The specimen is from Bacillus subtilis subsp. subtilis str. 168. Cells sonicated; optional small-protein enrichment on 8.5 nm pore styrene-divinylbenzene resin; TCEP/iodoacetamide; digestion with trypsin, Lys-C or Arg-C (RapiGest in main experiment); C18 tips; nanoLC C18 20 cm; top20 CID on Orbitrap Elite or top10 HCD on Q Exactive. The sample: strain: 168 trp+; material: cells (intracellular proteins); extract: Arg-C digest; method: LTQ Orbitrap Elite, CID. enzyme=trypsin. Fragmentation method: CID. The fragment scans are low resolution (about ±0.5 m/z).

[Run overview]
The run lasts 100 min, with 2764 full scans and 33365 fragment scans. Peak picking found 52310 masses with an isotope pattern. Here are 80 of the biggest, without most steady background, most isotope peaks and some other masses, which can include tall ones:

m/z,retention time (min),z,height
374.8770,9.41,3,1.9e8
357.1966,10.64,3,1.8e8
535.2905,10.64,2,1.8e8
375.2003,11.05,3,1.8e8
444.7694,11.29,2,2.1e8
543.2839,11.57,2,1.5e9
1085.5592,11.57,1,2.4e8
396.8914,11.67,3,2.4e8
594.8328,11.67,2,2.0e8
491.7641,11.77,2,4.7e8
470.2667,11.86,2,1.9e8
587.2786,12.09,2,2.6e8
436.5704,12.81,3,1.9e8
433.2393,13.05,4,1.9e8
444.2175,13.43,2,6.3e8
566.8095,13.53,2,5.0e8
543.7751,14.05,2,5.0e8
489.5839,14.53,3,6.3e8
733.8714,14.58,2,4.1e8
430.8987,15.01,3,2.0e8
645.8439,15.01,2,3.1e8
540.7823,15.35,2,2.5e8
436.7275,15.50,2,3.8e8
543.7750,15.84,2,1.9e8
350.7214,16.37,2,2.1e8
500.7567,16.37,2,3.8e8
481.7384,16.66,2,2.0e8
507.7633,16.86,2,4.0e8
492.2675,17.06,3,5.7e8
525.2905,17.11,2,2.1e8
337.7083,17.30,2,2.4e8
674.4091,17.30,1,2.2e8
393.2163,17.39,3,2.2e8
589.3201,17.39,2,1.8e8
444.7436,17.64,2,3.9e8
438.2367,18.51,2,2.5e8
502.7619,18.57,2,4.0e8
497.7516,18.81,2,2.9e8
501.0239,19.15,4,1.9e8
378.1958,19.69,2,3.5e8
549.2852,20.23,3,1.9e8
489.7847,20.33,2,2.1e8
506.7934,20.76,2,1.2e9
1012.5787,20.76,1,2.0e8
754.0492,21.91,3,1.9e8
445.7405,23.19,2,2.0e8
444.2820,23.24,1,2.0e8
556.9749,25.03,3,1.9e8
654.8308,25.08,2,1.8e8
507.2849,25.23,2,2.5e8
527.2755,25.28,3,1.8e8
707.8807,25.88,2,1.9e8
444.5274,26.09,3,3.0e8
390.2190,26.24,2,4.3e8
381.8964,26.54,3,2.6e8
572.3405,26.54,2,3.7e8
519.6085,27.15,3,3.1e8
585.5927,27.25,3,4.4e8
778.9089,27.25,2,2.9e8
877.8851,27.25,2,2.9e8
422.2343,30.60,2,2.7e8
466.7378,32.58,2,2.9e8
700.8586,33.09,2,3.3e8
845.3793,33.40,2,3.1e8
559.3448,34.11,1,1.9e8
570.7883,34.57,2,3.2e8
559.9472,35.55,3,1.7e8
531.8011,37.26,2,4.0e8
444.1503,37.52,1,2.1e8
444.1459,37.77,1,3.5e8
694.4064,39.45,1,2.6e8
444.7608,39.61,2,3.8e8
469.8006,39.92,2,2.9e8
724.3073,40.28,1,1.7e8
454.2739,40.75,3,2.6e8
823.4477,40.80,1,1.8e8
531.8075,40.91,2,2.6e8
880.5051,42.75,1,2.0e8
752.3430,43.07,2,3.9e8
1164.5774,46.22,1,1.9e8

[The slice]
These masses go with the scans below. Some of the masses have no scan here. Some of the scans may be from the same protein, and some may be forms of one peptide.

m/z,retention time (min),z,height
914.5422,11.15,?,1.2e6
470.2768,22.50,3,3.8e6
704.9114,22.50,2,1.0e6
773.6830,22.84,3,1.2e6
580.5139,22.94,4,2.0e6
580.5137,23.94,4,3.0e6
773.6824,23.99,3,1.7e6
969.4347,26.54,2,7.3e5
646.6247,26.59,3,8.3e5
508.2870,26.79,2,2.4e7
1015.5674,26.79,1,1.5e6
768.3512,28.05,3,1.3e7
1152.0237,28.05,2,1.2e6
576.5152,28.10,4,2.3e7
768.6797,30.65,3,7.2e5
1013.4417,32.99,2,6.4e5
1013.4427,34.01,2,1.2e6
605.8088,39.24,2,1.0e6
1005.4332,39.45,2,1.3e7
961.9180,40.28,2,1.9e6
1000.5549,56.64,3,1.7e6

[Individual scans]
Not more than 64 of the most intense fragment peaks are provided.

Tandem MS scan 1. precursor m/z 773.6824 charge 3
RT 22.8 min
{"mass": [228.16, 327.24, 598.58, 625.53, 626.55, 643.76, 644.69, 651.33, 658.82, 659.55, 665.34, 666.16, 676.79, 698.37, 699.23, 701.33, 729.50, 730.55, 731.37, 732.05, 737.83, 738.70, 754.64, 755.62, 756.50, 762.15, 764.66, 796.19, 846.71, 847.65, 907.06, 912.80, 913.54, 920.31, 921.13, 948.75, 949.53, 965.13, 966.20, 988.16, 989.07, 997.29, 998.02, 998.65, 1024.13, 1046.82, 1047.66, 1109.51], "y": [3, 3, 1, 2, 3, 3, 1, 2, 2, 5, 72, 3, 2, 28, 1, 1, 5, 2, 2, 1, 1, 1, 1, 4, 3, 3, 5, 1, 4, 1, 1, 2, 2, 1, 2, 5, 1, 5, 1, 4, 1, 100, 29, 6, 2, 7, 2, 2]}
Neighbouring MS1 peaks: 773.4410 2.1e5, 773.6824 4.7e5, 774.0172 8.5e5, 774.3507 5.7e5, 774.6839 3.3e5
Fragment matches: 228.16 [b(2)+] | 327.24 [b(3)+] | 651.33 [y(11)++] | 665.34 [y(17)+++] | 698.37 [y(18)+++] | 729.50 [b(7)+] | 730.55 [b(7)+ isotope] | 731.37 [y(12)++] | 846.71 [y(14)++] | 948.75 [y(16)++] | 997.29 [y(17)++] | 1046.82 [y(18)++]
Plausible peptides:
#1 LNVPGM(ox)TEC(cam)PSC(cam)GEMKLSHR (prob. 90%)
From: Large ribosomal subunit protein bL32 (rpmF, O34687)

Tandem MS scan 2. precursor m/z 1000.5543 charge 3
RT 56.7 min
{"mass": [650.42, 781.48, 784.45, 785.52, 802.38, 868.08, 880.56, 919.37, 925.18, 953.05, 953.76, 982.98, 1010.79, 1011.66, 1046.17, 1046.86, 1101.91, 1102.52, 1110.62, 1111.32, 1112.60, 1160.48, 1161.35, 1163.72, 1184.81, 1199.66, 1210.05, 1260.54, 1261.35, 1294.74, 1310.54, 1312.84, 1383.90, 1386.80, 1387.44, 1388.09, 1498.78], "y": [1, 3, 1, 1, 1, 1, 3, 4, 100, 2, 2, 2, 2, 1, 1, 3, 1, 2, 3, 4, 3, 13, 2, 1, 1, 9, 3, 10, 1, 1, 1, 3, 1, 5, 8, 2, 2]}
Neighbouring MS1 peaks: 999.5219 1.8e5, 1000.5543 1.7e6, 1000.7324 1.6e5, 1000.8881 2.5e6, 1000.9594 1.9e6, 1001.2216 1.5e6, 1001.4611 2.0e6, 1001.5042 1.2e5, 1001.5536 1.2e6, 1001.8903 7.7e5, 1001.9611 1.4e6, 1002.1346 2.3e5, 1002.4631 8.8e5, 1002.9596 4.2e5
Fragment matches: 880.56 [b(25)+++] | 1110.62 [y(20)++] | 1160.48 [y(21)++] | 1210.05 [y(22)++] | 1260.54 [y(23)++] | 1386.80 [y(26)++]
Plausible peptides:
#1 NIPGVTVVEAN(deam)GINVLDVVNHEKLLITK (prob. 70%)
#2 NIPGVTVVEANGINVLDVVN(deam)HEKLLITK (prob. 10%)
Same sequence; the site is what is uncertain.
From: Large ribosomal subunit protein uL4 (rplD, P42921), if the peptide is right

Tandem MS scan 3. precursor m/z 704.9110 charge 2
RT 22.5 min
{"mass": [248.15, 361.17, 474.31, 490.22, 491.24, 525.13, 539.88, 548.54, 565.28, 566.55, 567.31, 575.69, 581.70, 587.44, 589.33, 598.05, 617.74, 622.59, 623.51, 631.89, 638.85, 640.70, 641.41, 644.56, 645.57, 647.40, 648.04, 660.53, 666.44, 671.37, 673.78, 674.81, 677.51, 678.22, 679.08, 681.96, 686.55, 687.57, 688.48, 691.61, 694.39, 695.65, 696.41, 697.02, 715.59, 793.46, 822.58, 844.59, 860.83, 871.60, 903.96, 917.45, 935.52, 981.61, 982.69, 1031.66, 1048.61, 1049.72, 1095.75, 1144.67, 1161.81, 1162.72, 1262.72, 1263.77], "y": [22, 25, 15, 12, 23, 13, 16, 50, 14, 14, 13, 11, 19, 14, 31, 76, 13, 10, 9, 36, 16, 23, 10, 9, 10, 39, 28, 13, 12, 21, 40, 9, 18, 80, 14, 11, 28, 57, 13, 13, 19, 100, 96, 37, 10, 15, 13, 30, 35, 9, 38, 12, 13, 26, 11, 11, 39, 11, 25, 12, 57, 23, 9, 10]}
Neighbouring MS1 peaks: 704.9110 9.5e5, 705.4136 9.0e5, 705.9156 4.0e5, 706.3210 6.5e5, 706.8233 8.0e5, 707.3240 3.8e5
Fragment matches: 248.15 [y(2)+] | 361.17 [y(3)+] | 474.31 [y(4)+] | 548.54 [y(9)++] | 565.28 [b(5)+] | 587.44 [y(5)+] | 598.05 [y(10)++] | 631.89 [b(11)++] | 647.40 [y(11)++] | 694.39 [b(6)+] | 695.65 [parent-H2O++] | 715.59 [y(6)+] | 822.58 [b(7)+] | 844.59 [y(7)+] | 917.45 [b(8)-H2O+] | 935.52 [b(8)+] | 981.61 [y(8)+] | 982.69 [y(8)+ isotope] | 1031.66 [b(9)-NH3+] | 1048.61 [b(9)+] | 1049.72 [b(9)+ isotope] | 1095.75 [y(9)+] | 1144.67 [b(10)-NH3+] | 1161.81 [b(10)+] | 1162.72 [b(10)+ isotope] | 1262.72 [b(11)+]
Plausible peptides:
#1 DVVNHEKLLITK (prob. 99%)
From: Large ribosomal subunit protein uL4 (rplD, P42921)

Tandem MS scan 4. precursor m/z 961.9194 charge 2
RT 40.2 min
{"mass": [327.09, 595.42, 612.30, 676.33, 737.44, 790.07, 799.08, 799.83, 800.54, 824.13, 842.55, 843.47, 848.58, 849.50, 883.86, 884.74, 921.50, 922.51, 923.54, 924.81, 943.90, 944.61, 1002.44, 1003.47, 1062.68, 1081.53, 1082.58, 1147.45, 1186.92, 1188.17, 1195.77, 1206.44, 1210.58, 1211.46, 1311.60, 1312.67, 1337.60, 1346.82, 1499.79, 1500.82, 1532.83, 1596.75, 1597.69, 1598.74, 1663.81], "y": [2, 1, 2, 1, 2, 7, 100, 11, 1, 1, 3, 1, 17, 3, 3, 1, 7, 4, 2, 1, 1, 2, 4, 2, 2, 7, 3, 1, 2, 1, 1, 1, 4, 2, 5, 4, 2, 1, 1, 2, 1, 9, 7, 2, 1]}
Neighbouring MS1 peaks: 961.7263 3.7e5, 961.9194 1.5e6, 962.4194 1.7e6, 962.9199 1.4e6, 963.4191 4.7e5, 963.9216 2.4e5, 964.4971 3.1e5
Fragment matches: 737.44 [y(6)+] | 790.07 [y(14)-H2O++] | 799.08 [y(14)++] | 842.55 [b(8)+] | 843.47 [b(8)+ isotope] | 848.58 [y(15)++] | 921.50 [y(8)+] | 922.51 [y(8)+ isotope] | 1002.44 [b(9)+] | 1003.47 [b(9)+ isotope] | 1210.58 [y(10)+] | 1211.46 [y(10)+ isotope] | 1311.60 [y(11)+] | 1312.67 [y(11)+ isotope] | 1596.75 [y(14)+] | 1597.69 [y(14)+ isotope]
Plausible peptides:
#1 LNVPGMTEC(cam)PSC(cam)GEMKL (prob. 99%)
From: Large ribosomal subunit protein bL32 (rpmF, O34687)

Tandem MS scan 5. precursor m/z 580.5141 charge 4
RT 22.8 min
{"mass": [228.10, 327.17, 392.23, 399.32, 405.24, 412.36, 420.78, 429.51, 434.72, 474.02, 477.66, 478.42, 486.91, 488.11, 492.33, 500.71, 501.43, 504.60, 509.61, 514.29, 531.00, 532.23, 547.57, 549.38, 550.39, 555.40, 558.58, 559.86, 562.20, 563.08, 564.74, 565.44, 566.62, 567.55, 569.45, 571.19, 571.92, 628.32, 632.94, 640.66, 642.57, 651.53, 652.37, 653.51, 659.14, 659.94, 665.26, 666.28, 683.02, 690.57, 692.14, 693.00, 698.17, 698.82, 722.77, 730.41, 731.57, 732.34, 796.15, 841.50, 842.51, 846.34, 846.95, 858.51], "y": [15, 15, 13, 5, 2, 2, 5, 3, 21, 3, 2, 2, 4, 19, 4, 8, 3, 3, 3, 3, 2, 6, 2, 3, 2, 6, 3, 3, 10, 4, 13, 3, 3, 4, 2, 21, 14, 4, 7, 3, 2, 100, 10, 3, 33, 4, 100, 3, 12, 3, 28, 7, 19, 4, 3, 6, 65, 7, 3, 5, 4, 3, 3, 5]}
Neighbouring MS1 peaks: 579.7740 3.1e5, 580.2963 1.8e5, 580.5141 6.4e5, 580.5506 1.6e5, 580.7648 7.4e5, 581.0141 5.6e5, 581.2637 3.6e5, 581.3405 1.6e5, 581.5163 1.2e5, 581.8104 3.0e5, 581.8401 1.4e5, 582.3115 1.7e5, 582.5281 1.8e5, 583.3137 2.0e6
The same neutral mass as scan 1, at another charge and at about the same time. Shared peaks include scan 1's b(2)+, b(3)+, y(11)++, y(12)++, y(17)+++ and y(18)+++.
Fragment matches: 228.10 [b(2)+] | 327.17 [b(3)+] | 399.32 [y(3)+] | 434.72 [y(11)+++] | 488.11 [y(12)+++] | 564.74 [y(14)+++] | 628.32 [b(6)+] | 651.53 [y(11)++] | 659.14 [y(17)-H2O+++] | 665.26 [y(17)+++] | 692.14 [y(18)-H2O+++] | 698.17 [y(18)+++] | 731.57 [y(12)++] | 858.51 [b(8)+]
Plausible peptides:
#1 LNVPGM(ox)TEC(cam)PSC(cam)GEMKLSHR (prob. 85%)
From: Large ribosomal subunit protein bL32 (rpmF, O34687)

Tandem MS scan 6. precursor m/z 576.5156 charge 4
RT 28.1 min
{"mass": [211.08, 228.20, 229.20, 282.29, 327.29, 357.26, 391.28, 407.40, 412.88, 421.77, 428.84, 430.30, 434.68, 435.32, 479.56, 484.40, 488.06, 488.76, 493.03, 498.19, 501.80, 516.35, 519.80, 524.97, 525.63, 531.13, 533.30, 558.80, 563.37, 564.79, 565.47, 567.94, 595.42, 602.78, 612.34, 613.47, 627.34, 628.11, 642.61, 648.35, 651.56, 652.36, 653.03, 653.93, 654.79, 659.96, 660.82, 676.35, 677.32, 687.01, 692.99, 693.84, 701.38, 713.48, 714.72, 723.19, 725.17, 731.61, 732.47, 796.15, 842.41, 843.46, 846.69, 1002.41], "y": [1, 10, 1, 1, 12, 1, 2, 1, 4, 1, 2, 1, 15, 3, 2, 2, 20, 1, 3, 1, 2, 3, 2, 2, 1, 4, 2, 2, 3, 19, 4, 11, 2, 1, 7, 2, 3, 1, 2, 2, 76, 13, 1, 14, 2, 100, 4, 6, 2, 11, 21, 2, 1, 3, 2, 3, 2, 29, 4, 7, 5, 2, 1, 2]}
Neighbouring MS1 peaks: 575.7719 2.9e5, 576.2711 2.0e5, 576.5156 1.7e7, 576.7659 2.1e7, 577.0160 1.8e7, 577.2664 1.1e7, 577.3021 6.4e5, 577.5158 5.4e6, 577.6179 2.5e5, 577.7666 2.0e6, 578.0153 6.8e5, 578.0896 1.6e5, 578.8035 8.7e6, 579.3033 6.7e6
Relative to scan 1, this peptide measures about 15.99 Da lighter. Shared peaks include scan 1's b(2)+, b(3)+, y(11)++ and y(12)++. Shifted by that mass, divided by the ion's charge: scan 1's b(7)+ to 713.48, y(17)+++ to 659.96, y(18)+++ to 692.99.
Fragment matches: 228.20 [b(2)+] | 327.29 [b(3)+] | 434.68 [y(11)+++] | 488.06 [y(12)+++] | 531.13 [y(13)+++] | 564.79 [y(14)+++] | 595.42 [b(6)-NH3+] | 612.34 [b(6)+] | 613.47 [b(6)+ isotope] | 651.56 [y(11)++] | 659.96 [y(17)+++] | 687.01 [y(18)-H2O+++ or y(18)-NH3+++] | 692.99 [y(18)+++] | 713.48 [b(7)+] | 731.61 [y(12)++] | 796.15 [y(13)++] | 842.41 [b(8)+] | 843.46 [b(8)+ isotope] | 1002.41 [b(9)+]
Plausible peptides:
#1 LNVPGMTEC(cam)PSC(cam)GEMKLSHR (prob. 99%)
From: Large ribosomal subunit protein bL32 (rpmF, O34687)

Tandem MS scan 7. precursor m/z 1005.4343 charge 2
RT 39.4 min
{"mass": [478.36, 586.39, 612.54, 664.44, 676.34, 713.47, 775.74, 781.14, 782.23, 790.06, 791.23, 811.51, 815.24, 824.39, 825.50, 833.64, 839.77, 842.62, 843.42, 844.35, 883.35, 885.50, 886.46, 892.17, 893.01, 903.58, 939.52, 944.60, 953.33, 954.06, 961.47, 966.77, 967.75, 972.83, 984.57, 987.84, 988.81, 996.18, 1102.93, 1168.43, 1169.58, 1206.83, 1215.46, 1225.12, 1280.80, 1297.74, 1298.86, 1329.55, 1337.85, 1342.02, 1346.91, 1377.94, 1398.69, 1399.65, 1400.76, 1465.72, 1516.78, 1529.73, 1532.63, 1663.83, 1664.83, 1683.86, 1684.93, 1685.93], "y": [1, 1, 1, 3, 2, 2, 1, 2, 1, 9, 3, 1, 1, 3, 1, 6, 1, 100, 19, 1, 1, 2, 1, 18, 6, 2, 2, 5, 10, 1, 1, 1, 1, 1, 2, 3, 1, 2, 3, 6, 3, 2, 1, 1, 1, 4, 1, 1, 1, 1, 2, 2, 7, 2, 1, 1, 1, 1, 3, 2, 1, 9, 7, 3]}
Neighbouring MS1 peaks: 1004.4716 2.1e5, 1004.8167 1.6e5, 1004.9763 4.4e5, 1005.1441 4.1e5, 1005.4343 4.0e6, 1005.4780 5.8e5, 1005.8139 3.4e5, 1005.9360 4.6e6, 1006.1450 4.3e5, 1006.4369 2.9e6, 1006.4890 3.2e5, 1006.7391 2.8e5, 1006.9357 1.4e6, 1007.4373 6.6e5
Relative to scan 4, the neutral mass is about 87.03 Da heavier. Shifted by that mass, divided by the ion's charge: scan 4's y(10)+ to 1297.74 (y(11)+ here), y(11)+ to 1398.69 (y(12)+ here), y(14)+ to 1683.86 (y(15)+ here), y(15)++ to 892.17 (y(16)++ here).
Fragment matches: 664.44 [y(6)+] | 833.64 [y(15)-H2O++] | 842.62 [b(8)+ or y(15)++] | 892.17 [y(16)++] | 953.33 [b(17)++] | 1297.74 [y(11)+] | 1298.86 [y(11)+ isotope] | 1398.69 [y(12)+] | 1399.65 [y(12)+ isotope] | 1532.63 [b(14)+] | 1683.86 [y(15)+] | 1684.93 [y(15)+ isotope]
Plausible peptides:
#1 LNVPGMTEC(cam)PSC(cam)GEMKLS (prob. 99%)
From: Large ribosomal subunit protein bL32 (rpmF, O34687)

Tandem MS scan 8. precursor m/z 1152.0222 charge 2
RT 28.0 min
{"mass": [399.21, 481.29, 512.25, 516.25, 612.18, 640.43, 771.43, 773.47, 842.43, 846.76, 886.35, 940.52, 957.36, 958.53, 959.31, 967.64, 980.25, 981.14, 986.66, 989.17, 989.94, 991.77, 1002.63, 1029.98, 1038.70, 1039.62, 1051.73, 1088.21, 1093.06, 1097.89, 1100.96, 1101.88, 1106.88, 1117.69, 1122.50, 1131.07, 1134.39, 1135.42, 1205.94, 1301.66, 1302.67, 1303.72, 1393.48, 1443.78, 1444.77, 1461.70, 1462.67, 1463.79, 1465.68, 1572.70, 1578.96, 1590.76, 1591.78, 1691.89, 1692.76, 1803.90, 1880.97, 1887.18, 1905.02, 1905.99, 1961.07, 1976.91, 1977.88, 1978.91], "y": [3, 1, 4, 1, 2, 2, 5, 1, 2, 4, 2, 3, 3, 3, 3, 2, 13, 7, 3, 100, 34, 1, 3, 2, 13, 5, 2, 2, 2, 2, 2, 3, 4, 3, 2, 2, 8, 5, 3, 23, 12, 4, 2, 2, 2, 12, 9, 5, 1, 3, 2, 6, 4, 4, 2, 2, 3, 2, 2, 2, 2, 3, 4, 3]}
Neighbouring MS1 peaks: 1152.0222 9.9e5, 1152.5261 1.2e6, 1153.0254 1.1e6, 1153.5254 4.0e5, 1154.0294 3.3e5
Against scan 7, this peptide measures about 293.18 Da heavier. Moved by the same mass, divided by the ion's charge: scan 7's y(11)+ to 1590.76 (y(13)+ here), y(12)+ to 1691.89 (y(14)+ here), y(15)+ to 1976.91 (y(17)+ here), y(16)++ to 1038.70 (y(18)++ here).
Fragment matches: 399.21 [y(3)+] | 481.29 [b(5)+] | 512.25 [y(4)+] | 640.43 [y(5)+] | 771.43 [y(6)+] | 842.43 [b(8)+] | 980.25 [y(17)-H2O++] | 989.17 [y(17)++] | 1002.63 [b(9)+] | 1038.70 [y(18)++] | 1117.69 [y(9)+] | 1301.66 [y(11)+] | 1302.67 [y(11)+ isotope] | 1461.70 [y(12)+] | 1462.67 [y(12)+ isotope] | 1572.70 [y(13)-H2O+] | 1590.76 [y(13)+] | 1591.78 [y(13)+ isotope] | 1691.89 [y(14)+] | 1692.76 [y(14)+ isotope] | 1976.91 [y(17)+] | 1977.88 [y(17)+ isotope]
Plausible peptides:
#1 LNVPGMTEC(cam)PSC(cam)GEMKLSHR (prob. 99%)
From: Large ribosomal subunit protein bL32 (rpmF, O34687)

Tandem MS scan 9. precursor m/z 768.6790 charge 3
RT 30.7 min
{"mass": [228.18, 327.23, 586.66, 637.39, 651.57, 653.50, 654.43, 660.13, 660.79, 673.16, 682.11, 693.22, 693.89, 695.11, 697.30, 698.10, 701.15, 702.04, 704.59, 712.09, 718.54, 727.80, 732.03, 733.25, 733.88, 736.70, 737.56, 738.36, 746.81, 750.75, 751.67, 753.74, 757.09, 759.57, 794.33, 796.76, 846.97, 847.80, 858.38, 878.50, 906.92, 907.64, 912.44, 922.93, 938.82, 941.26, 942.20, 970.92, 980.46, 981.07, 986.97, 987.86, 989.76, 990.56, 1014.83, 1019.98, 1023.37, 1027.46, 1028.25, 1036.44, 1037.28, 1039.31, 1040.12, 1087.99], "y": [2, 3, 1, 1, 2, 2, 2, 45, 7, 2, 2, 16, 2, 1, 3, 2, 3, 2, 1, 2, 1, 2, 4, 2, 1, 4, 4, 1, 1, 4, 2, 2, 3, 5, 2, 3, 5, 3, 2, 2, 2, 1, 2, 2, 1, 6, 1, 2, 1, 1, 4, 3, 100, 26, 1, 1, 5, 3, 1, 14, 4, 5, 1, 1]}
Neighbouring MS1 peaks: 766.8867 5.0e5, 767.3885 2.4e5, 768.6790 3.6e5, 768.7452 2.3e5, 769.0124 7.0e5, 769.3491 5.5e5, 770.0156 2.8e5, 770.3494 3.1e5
Fragment matches: 228.18 [b(2)+] | 327.23 [b(3)+] | 660.13 [y(17)+++] | 693.22 [y(18)+++ or b(13)-H2O++] | 732.03 [y(12)++] | 846.97 [y(14)++] | 912.44 [y(15)++] | 989.76 [y(17)++]
Plausible peptides:
#1 LNVPGMTEC(cam)PSC(cam)GEMKLSHR(cit) (prob. 25%)
From: Large ribosomal subunit protein bL32 (rpmF, O34687), if the peptide is right

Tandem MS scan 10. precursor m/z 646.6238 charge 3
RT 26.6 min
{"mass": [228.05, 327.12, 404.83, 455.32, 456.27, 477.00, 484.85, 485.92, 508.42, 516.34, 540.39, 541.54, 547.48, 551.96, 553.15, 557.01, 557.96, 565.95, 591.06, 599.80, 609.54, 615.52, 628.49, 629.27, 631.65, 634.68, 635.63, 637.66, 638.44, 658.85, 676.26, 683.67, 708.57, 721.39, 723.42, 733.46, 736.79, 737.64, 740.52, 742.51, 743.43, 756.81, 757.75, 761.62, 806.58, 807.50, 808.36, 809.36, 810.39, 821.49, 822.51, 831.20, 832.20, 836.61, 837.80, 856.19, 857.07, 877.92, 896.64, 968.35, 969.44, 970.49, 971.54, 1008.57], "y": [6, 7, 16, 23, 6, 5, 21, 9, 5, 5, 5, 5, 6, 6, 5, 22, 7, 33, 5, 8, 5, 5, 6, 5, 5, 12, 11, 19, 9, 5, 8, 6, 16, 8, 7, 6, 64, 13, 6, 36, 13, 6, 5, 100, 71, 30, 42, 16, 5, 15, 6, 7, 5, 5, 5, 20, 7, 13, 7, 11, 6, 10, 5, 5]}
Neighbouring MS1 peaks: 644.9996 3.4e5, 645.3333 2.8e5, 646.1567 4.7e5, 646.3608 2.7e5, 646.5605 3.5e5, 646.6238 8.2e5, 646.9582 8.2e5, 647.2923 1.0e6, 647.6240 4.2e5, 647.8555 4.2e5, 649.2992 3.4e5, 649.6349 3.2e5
Fragment matches: 404.83 [y(7)++] | 455.32 [b(4)+] | 456.27 [b(4)+ isotope] | 484.85 [y(8)++] | 557.01 [b(10)-H2O++] | 565.95 [b(10)++] | 599.80 [y(10)++] | 609.54 [b(6)+] | 723.42 [b(7)-NH3+] | 740.52 [b(7)+] | 742.51 [y(13)++] | 808.36 [y(7)+] | 809.36 [y(7)+ isotope] | 968.35 [y(8)+] | 969.44 [y(8)+ isotope] | 970.49 [b(9)+] | 971.54 [b(9)+ isotope]
Plausible peptides:
#1 KLNVPGMTEC(cam)PSC(cam)GEMK (prob. 99%)
From: Large ribosomal subunit protein bL32 (rpmF, O34687)

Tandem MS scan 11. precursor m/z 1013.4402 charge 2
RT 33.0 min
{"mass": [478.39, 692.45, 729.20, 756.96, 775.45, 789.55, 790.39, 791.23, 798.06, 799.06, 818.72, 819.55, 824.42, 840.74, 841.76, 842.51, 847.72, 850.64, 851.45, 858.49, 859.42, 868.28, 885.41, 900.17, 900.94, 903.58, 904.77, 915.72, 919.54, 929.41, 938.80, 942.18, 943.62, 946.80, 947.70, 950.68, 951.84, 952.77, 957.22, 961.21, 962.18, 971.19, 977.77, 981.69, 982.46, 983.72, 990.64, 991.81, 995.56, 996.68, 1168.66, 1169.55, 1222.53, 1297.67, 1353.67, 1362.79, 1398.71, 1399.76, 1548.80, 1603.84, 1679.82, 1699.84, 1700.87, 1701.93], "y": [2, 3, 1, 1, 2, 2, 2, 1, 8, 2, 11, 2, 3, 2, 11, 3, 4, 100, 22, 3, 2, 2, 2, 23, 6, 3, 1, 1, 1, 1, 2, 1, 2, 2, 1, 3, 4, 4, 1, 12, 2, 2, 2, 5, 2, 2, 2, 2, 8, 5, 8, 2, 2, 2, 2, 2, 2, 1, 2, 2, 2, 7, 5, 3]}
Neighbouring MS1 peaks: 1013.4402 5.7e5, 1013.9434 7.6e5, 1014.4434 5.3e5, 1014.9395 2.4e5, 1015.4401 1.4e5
Against scan 7, this peptide measures about 16.01 Da heavier. The peaks in common include that scan's y(11)+. Shifted by that mass, divided by the ion's charge: scan 7's b(17)++ to 961.21, y(15)+ to 1699.84, y(16)++ to 900.17.
Fragment matches: 824.42 [y(7)+] | 841.76 [y(15)-H2O++ or b(8)-NH3+] | 850.64 [y(15)++] | 858.49 [b(8)+] | 859.42 [b(8)+ isotope] | 900.17 [y(16)++] | 961.21 [b(17)++] | 1168.66 [y(10)+] | 1169.55 [y(10)+ isotope] | 1297.67 [y(11)+] | 1699.84 [y(15)+] | 1700.87 [y(15)+ isotope]
Plausible peptides:
#1 LNVPGM(ox)TEC(cam)PSC(cam)GEMKLS (prob. 95%)
From: Large ribosomal subunit protein bL32 (rpmF, O34687)

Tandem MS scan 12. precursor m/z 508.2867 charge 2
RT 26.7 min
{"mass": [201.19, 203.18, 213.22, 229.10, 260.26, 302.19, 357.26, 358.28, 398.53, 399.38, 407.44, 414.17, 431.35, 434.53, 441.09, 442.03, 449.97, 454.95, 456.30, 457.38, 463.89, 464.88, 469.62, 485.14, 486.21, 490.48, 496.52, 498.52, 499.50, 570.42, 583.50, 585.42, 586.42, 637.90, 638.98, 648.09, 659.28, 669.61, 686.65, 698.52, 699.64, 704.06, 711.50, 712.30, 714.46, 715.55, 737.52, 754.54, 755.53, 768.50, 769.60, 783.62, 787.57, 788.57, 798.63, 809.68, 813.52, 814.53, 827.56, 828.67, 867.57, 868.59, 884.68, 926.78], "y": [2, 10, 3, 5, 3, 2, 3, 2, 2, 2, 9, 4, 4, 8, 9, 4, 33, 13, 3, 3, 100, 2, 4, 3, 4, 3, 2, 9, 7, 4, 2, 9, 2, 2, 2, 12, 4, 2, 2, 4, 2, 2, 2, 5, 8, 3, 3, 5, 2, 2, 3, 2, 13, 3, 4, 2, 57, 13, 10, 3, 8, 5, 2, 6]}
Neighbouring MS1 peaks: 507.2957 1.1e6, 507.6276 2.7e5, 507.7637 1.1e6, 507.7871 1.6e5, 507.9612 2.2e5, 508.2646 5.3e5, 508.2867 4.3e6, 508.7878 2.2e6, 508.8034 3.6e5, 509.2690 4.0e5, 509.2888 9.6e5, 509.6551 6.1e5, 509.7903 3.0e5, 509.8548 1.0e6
Fragment matches: 201.19 [a(2)+] | 203.18 [y(2)+] | 357.26 [b(3)+] | 407.44 [b(7)++] | 431.35 [y(4)+] | 449.97 [y(8)-H2O++] | 454.95 [b(8)-H2O++] | 456.30 [b(4)+] | 463.89 [b(8)++] | 585.42 [b(5)+] | 586.42 [b(5)+ isotope] | 714.46 [b(6)+] | 715.55 [b(6)+ isotope] | 769.60 [y(7)-H2O+] | 787.57 [y(7)+] | 788.57 [y(7)+ isotope] | 813.52 [b(7)+] | 814.53 [b(7)+ isotope]
Plausible peptides:
#1 VEKVEEVLA (prob. 99%)
From: Large ribosomal subunit protein uL4 (rplD, P42921)

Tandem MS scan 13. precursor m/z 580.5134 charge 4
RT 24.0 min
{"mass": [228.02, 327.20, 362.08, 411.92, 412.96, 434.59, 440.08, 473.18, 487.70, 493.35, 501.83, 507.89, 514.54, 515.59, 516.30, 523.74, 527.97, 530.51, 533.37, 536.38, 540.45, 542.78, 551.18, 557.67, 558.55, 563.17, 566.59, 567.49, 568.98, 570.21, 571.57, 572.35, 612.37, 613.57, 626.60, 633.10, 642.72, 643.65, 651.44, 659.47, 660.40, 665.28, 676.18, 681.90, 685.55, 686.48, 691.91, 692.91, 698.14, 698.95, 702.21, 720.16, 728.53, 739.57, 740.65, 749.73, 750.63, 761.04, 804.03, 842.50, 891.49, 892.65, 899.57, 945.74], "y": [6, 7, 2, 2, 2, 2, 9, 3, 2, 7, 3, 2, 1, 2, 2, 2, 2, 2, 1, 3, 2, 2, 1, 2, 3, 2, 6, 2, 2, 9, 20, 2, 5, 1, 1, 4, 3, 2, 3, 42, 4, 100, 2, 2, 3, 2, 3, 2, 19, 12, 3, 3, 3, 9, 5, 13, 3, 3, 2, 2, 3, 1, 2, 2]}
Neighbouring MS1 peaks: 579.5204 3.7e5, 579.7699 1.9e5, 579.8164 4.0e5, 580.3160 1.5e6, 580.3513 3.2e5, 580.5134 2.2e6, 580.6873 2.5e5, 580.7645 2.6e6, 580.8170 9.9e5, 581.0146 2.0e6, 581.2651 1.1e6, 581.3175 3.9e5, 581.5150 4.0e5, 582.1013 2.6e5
Same neutral mass as scan 1, at another charge. A modification may sit on another residue here, which would move the fragments between the two sites. Recurring here: scan 1's b(2)+, b(3)+ and y(18)+++.
Fragment matches: 228.02 [b(2)+] | 327.20 [b(3)+] | 440.08 [y(11)+++] | 570.21 [y(14)+++] | 612.37 [b(6)+] | 659.47 [y(11)++] | 698.14 [y(18)+++] | 739.57 [y(12)++] | 804.03 [y(13)++]
Plausible peptides:
#1 LNVPGMTEC(cam)PSC(cam)GEM(ox)KLSHR (prob. 98%)
From: Large ribosomal subunit protein bL32 (rpmF, O34687)

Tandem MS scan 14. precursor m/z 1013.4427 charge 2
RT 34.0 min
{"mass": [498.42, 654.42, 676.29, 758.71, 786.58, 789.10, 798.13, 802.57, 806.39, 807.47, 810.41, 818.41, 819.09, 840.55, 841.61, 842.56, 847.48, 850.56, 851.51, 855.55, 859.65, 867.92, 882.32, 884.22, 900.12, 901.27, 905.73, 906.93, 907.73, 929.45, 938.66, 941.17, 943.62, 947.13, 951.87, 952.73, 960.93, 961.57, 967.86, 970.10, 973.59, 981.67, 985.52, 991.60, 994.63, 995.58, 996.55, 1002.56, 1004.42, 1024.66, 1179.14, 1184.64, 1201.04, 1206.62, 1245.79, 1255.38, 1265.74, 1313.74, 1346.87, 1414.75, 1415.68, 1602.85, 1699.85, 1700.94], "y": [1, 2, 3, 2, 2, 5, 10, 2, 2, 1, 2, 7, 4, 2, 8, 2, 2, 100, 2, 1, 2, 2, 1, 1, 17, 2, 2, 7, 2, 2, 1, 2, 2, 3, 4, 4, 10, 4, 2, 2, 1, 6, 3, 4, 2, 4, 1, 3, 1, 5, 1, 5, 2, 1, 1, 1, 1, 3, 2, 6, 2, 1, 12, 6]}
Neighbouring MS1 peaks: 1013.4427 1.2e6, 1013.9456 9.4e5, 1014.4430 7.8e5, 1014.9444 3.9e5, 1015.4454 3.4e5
The same precursor as scan 11. A modification may sit on another residue here, which would move the fragments between the two sites. Recurring here: scan 11's b(17)++, y(15)+, y(15)++ and y(16)++.
Fragment matches: 840.55 [y(7)+] | 841.61 [y(15)-H2O++] | 842.56 [b(8)+] | 850.56 [y(15)++] | 900.12 [y(16)++] | 960.93 [b(17)++] | 985.52 [b(9)-NH3+] | 1002.56 [b(9)+] | 1024.66 [y(9)+] | 1184.64 [y(10)+] | 1313.74 [y(11)+] | 1346.87 [b(12)+] | 1414.75 [y(12)+] | 1415.68 [y(12)+ isotope] | 1699.85 [y(15)+] | 1700.94 [y(15)+ isotope]
Plausible peptides:
#1 LNVPGMTEC(cam)PSC(cam)GEM(ox)KLS (prob. 99%)
From: Large ribosomal subunit protein bL32 (rpmF, O34687)

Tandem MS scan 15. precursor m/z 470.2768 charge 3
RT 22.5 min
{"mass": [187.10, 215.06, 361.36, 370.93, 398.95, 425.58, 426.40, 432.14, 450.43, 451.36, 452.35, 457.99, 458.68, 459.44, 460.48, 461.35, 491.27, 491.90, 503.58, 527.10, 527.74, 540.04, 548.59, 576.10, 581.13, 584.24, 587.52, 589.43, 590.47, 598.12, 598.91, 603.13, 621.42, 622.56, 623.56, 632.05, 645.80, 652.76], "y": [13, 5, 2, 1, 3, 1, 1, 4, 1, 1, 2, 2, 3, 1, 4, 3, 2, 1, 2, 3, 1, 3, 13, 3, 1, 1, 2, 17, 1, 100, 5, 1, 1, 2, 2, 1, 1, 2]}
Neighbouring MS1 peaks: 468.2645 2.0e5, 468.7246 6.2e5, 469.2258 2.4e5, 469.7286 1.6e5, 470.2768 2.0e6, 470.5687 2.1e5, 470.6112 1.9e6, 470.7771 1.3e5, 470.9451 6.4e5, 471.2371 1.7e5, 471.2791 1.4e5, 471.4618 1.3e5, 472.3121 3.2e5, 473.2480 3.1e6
Fragment matches: 187.10 [a(2)+] | 215.06 [b(2)+] | 548.59 [y(9)++] | 598.12 [y(10)++]
Plausible peptides:
#1 DVVNHEKLLITK (prob. 99%)
From: Large ribosomal subunit protein uL4 (rplD, P42921)

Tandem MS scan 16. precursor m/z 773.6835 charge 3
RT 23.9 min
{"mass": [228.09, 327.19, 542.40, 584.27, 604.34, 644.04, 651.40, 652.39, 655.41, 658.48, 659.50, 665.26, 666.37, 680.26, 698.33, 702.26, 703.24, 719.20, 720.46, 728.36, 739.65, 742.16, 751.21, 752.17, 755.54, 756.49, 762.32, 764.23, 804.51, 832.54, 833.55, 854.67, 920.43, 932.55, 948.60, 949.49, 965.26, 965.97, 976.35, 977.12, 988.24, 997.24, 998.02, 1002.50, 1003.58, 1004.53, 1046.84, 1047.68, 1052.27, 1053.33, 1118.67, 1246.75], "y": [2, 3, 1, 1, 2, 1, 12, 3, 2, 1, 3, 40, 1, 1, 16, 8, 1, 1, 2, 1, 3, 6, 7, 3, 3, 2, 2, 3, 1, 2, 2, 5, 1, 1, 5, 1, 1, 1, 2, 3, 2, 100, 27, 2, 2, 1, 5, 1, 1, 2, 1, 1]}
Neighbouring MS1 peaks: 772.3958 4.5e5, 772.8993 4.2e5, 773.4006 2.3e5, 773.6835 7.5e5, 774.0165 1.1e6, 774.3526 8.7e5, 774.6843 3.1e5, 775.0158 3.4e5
The same neutral mass as scan 5, in a different charge state. A modification may sit on another residue here, which would move the fragments between the two sites. Shared peaks include scan 5's b(2)+, b(3)+ and y(18)+++.
Fragment matches: 228.09 [b(2)+] | 327.19 [b(3)+] | 659.50 [y(11)++] | 665.26 [y(17)+++ or b(12)-H2O++] | 698.33 [y(18)+++] | 702.26 [b(13)++] | 739.65 [y(12)++] | 854.67 [y(14)++] | 948.60 [y(16)++] | 997.24 [y(17)++] | 1002.50 [b(9)+] | 1046.84 [y(18)++]
Plausible peptides:
#1 LNVPGMTEC(cam)PSC(cam)GEM(ox)KLSHR (prob. 85%)
From: Large ribosomal subunit protein bL32 (rpmF, O34687)

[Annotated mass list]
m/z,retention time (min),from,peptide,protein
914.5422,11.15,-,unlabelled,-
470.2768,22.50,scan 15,DVVNHEKLLITK,rplD
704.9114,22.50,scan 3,DVVNHEKLLITK,rplD
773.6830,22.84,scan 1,LNVPGM(ox)TEC(cam)PSC(cam)GEMKLSHR,rpmF
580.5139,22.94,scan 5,LNVPGM(ox)TEC(cam)PSC(cam)GEMKLSHR,rpmF
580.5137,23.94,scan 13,LNVPGMTEC(cam)PSC(cam)GEM(ox)KLSHR,rpmF
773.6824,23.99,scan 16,LNVPGMTEC(cam)PSC(cam)GEM(ox)KLSHR,rpmF
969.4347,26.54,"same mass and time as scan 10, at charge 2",KLNVPGMTEC(cam)PSC(cam)GEMK,rpmF
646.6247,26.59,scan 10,KLNVPGMTEC(cam)PSC(cam)GEMK,rpmF
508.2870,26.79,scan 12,VEKVEEVLA,rplD
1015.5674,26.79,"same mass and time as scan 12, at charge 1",VEKVEEVLA,rplD
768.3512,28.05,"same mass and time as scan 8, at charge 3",LNVPGMTEC(cam)PSC(cam)GEMKLSHR,rpmF
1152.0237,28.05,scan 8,LNVPGMTEC(cam)PSC(cam)GEMKLSHR,rpmF
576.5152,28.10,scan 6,LNVPGMTEC(cam)PSC(cam)GEMKLSHR,rpmF
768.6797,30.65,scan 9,LNVPGMTEC(cam)PSC(cam)GEMKLSHR(cit) (only a guess),"rpmF, if the peptide is right"
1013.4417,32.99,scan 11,LNVPGM(ox)TEC(cam)PSC(cam)GEMKLS,rpmF
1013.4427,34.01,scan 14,LNVPGMTEC(cam)PSC(cam)GEM(ox)KLS,rpmF
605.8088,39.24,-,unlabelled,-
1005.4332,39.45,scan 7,LNVPGMTEC(cam)PSC(cam)GEMKLS,rpmF
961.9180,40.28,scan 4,LNVPGMTEC(cam)PSC(cam)GEMKL,rpmF
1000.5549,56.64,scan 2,NIPGVTVVEAN(deam)GINVLDVVNHEKLLITK (uncertain),"rplD, if the peptide is right"

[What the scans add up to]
- Scans 1, 4, 5, 6, 7, 8, 10, 11, 13, 14 and 16: 4 peptides of Large ribosomal subunit protein bL32 (rpmF, O34687). These scans cover residues 21-41 of its 59 residues. Scan 9 may belong here too.
- Scans 3, 12 and 15: 2 peptides of Large ribosomal subunit protein uL4 (rplD, P42921). These scans cover residues 185-196 and 199-207 of its 207 residues. Scan 2 may belong here too.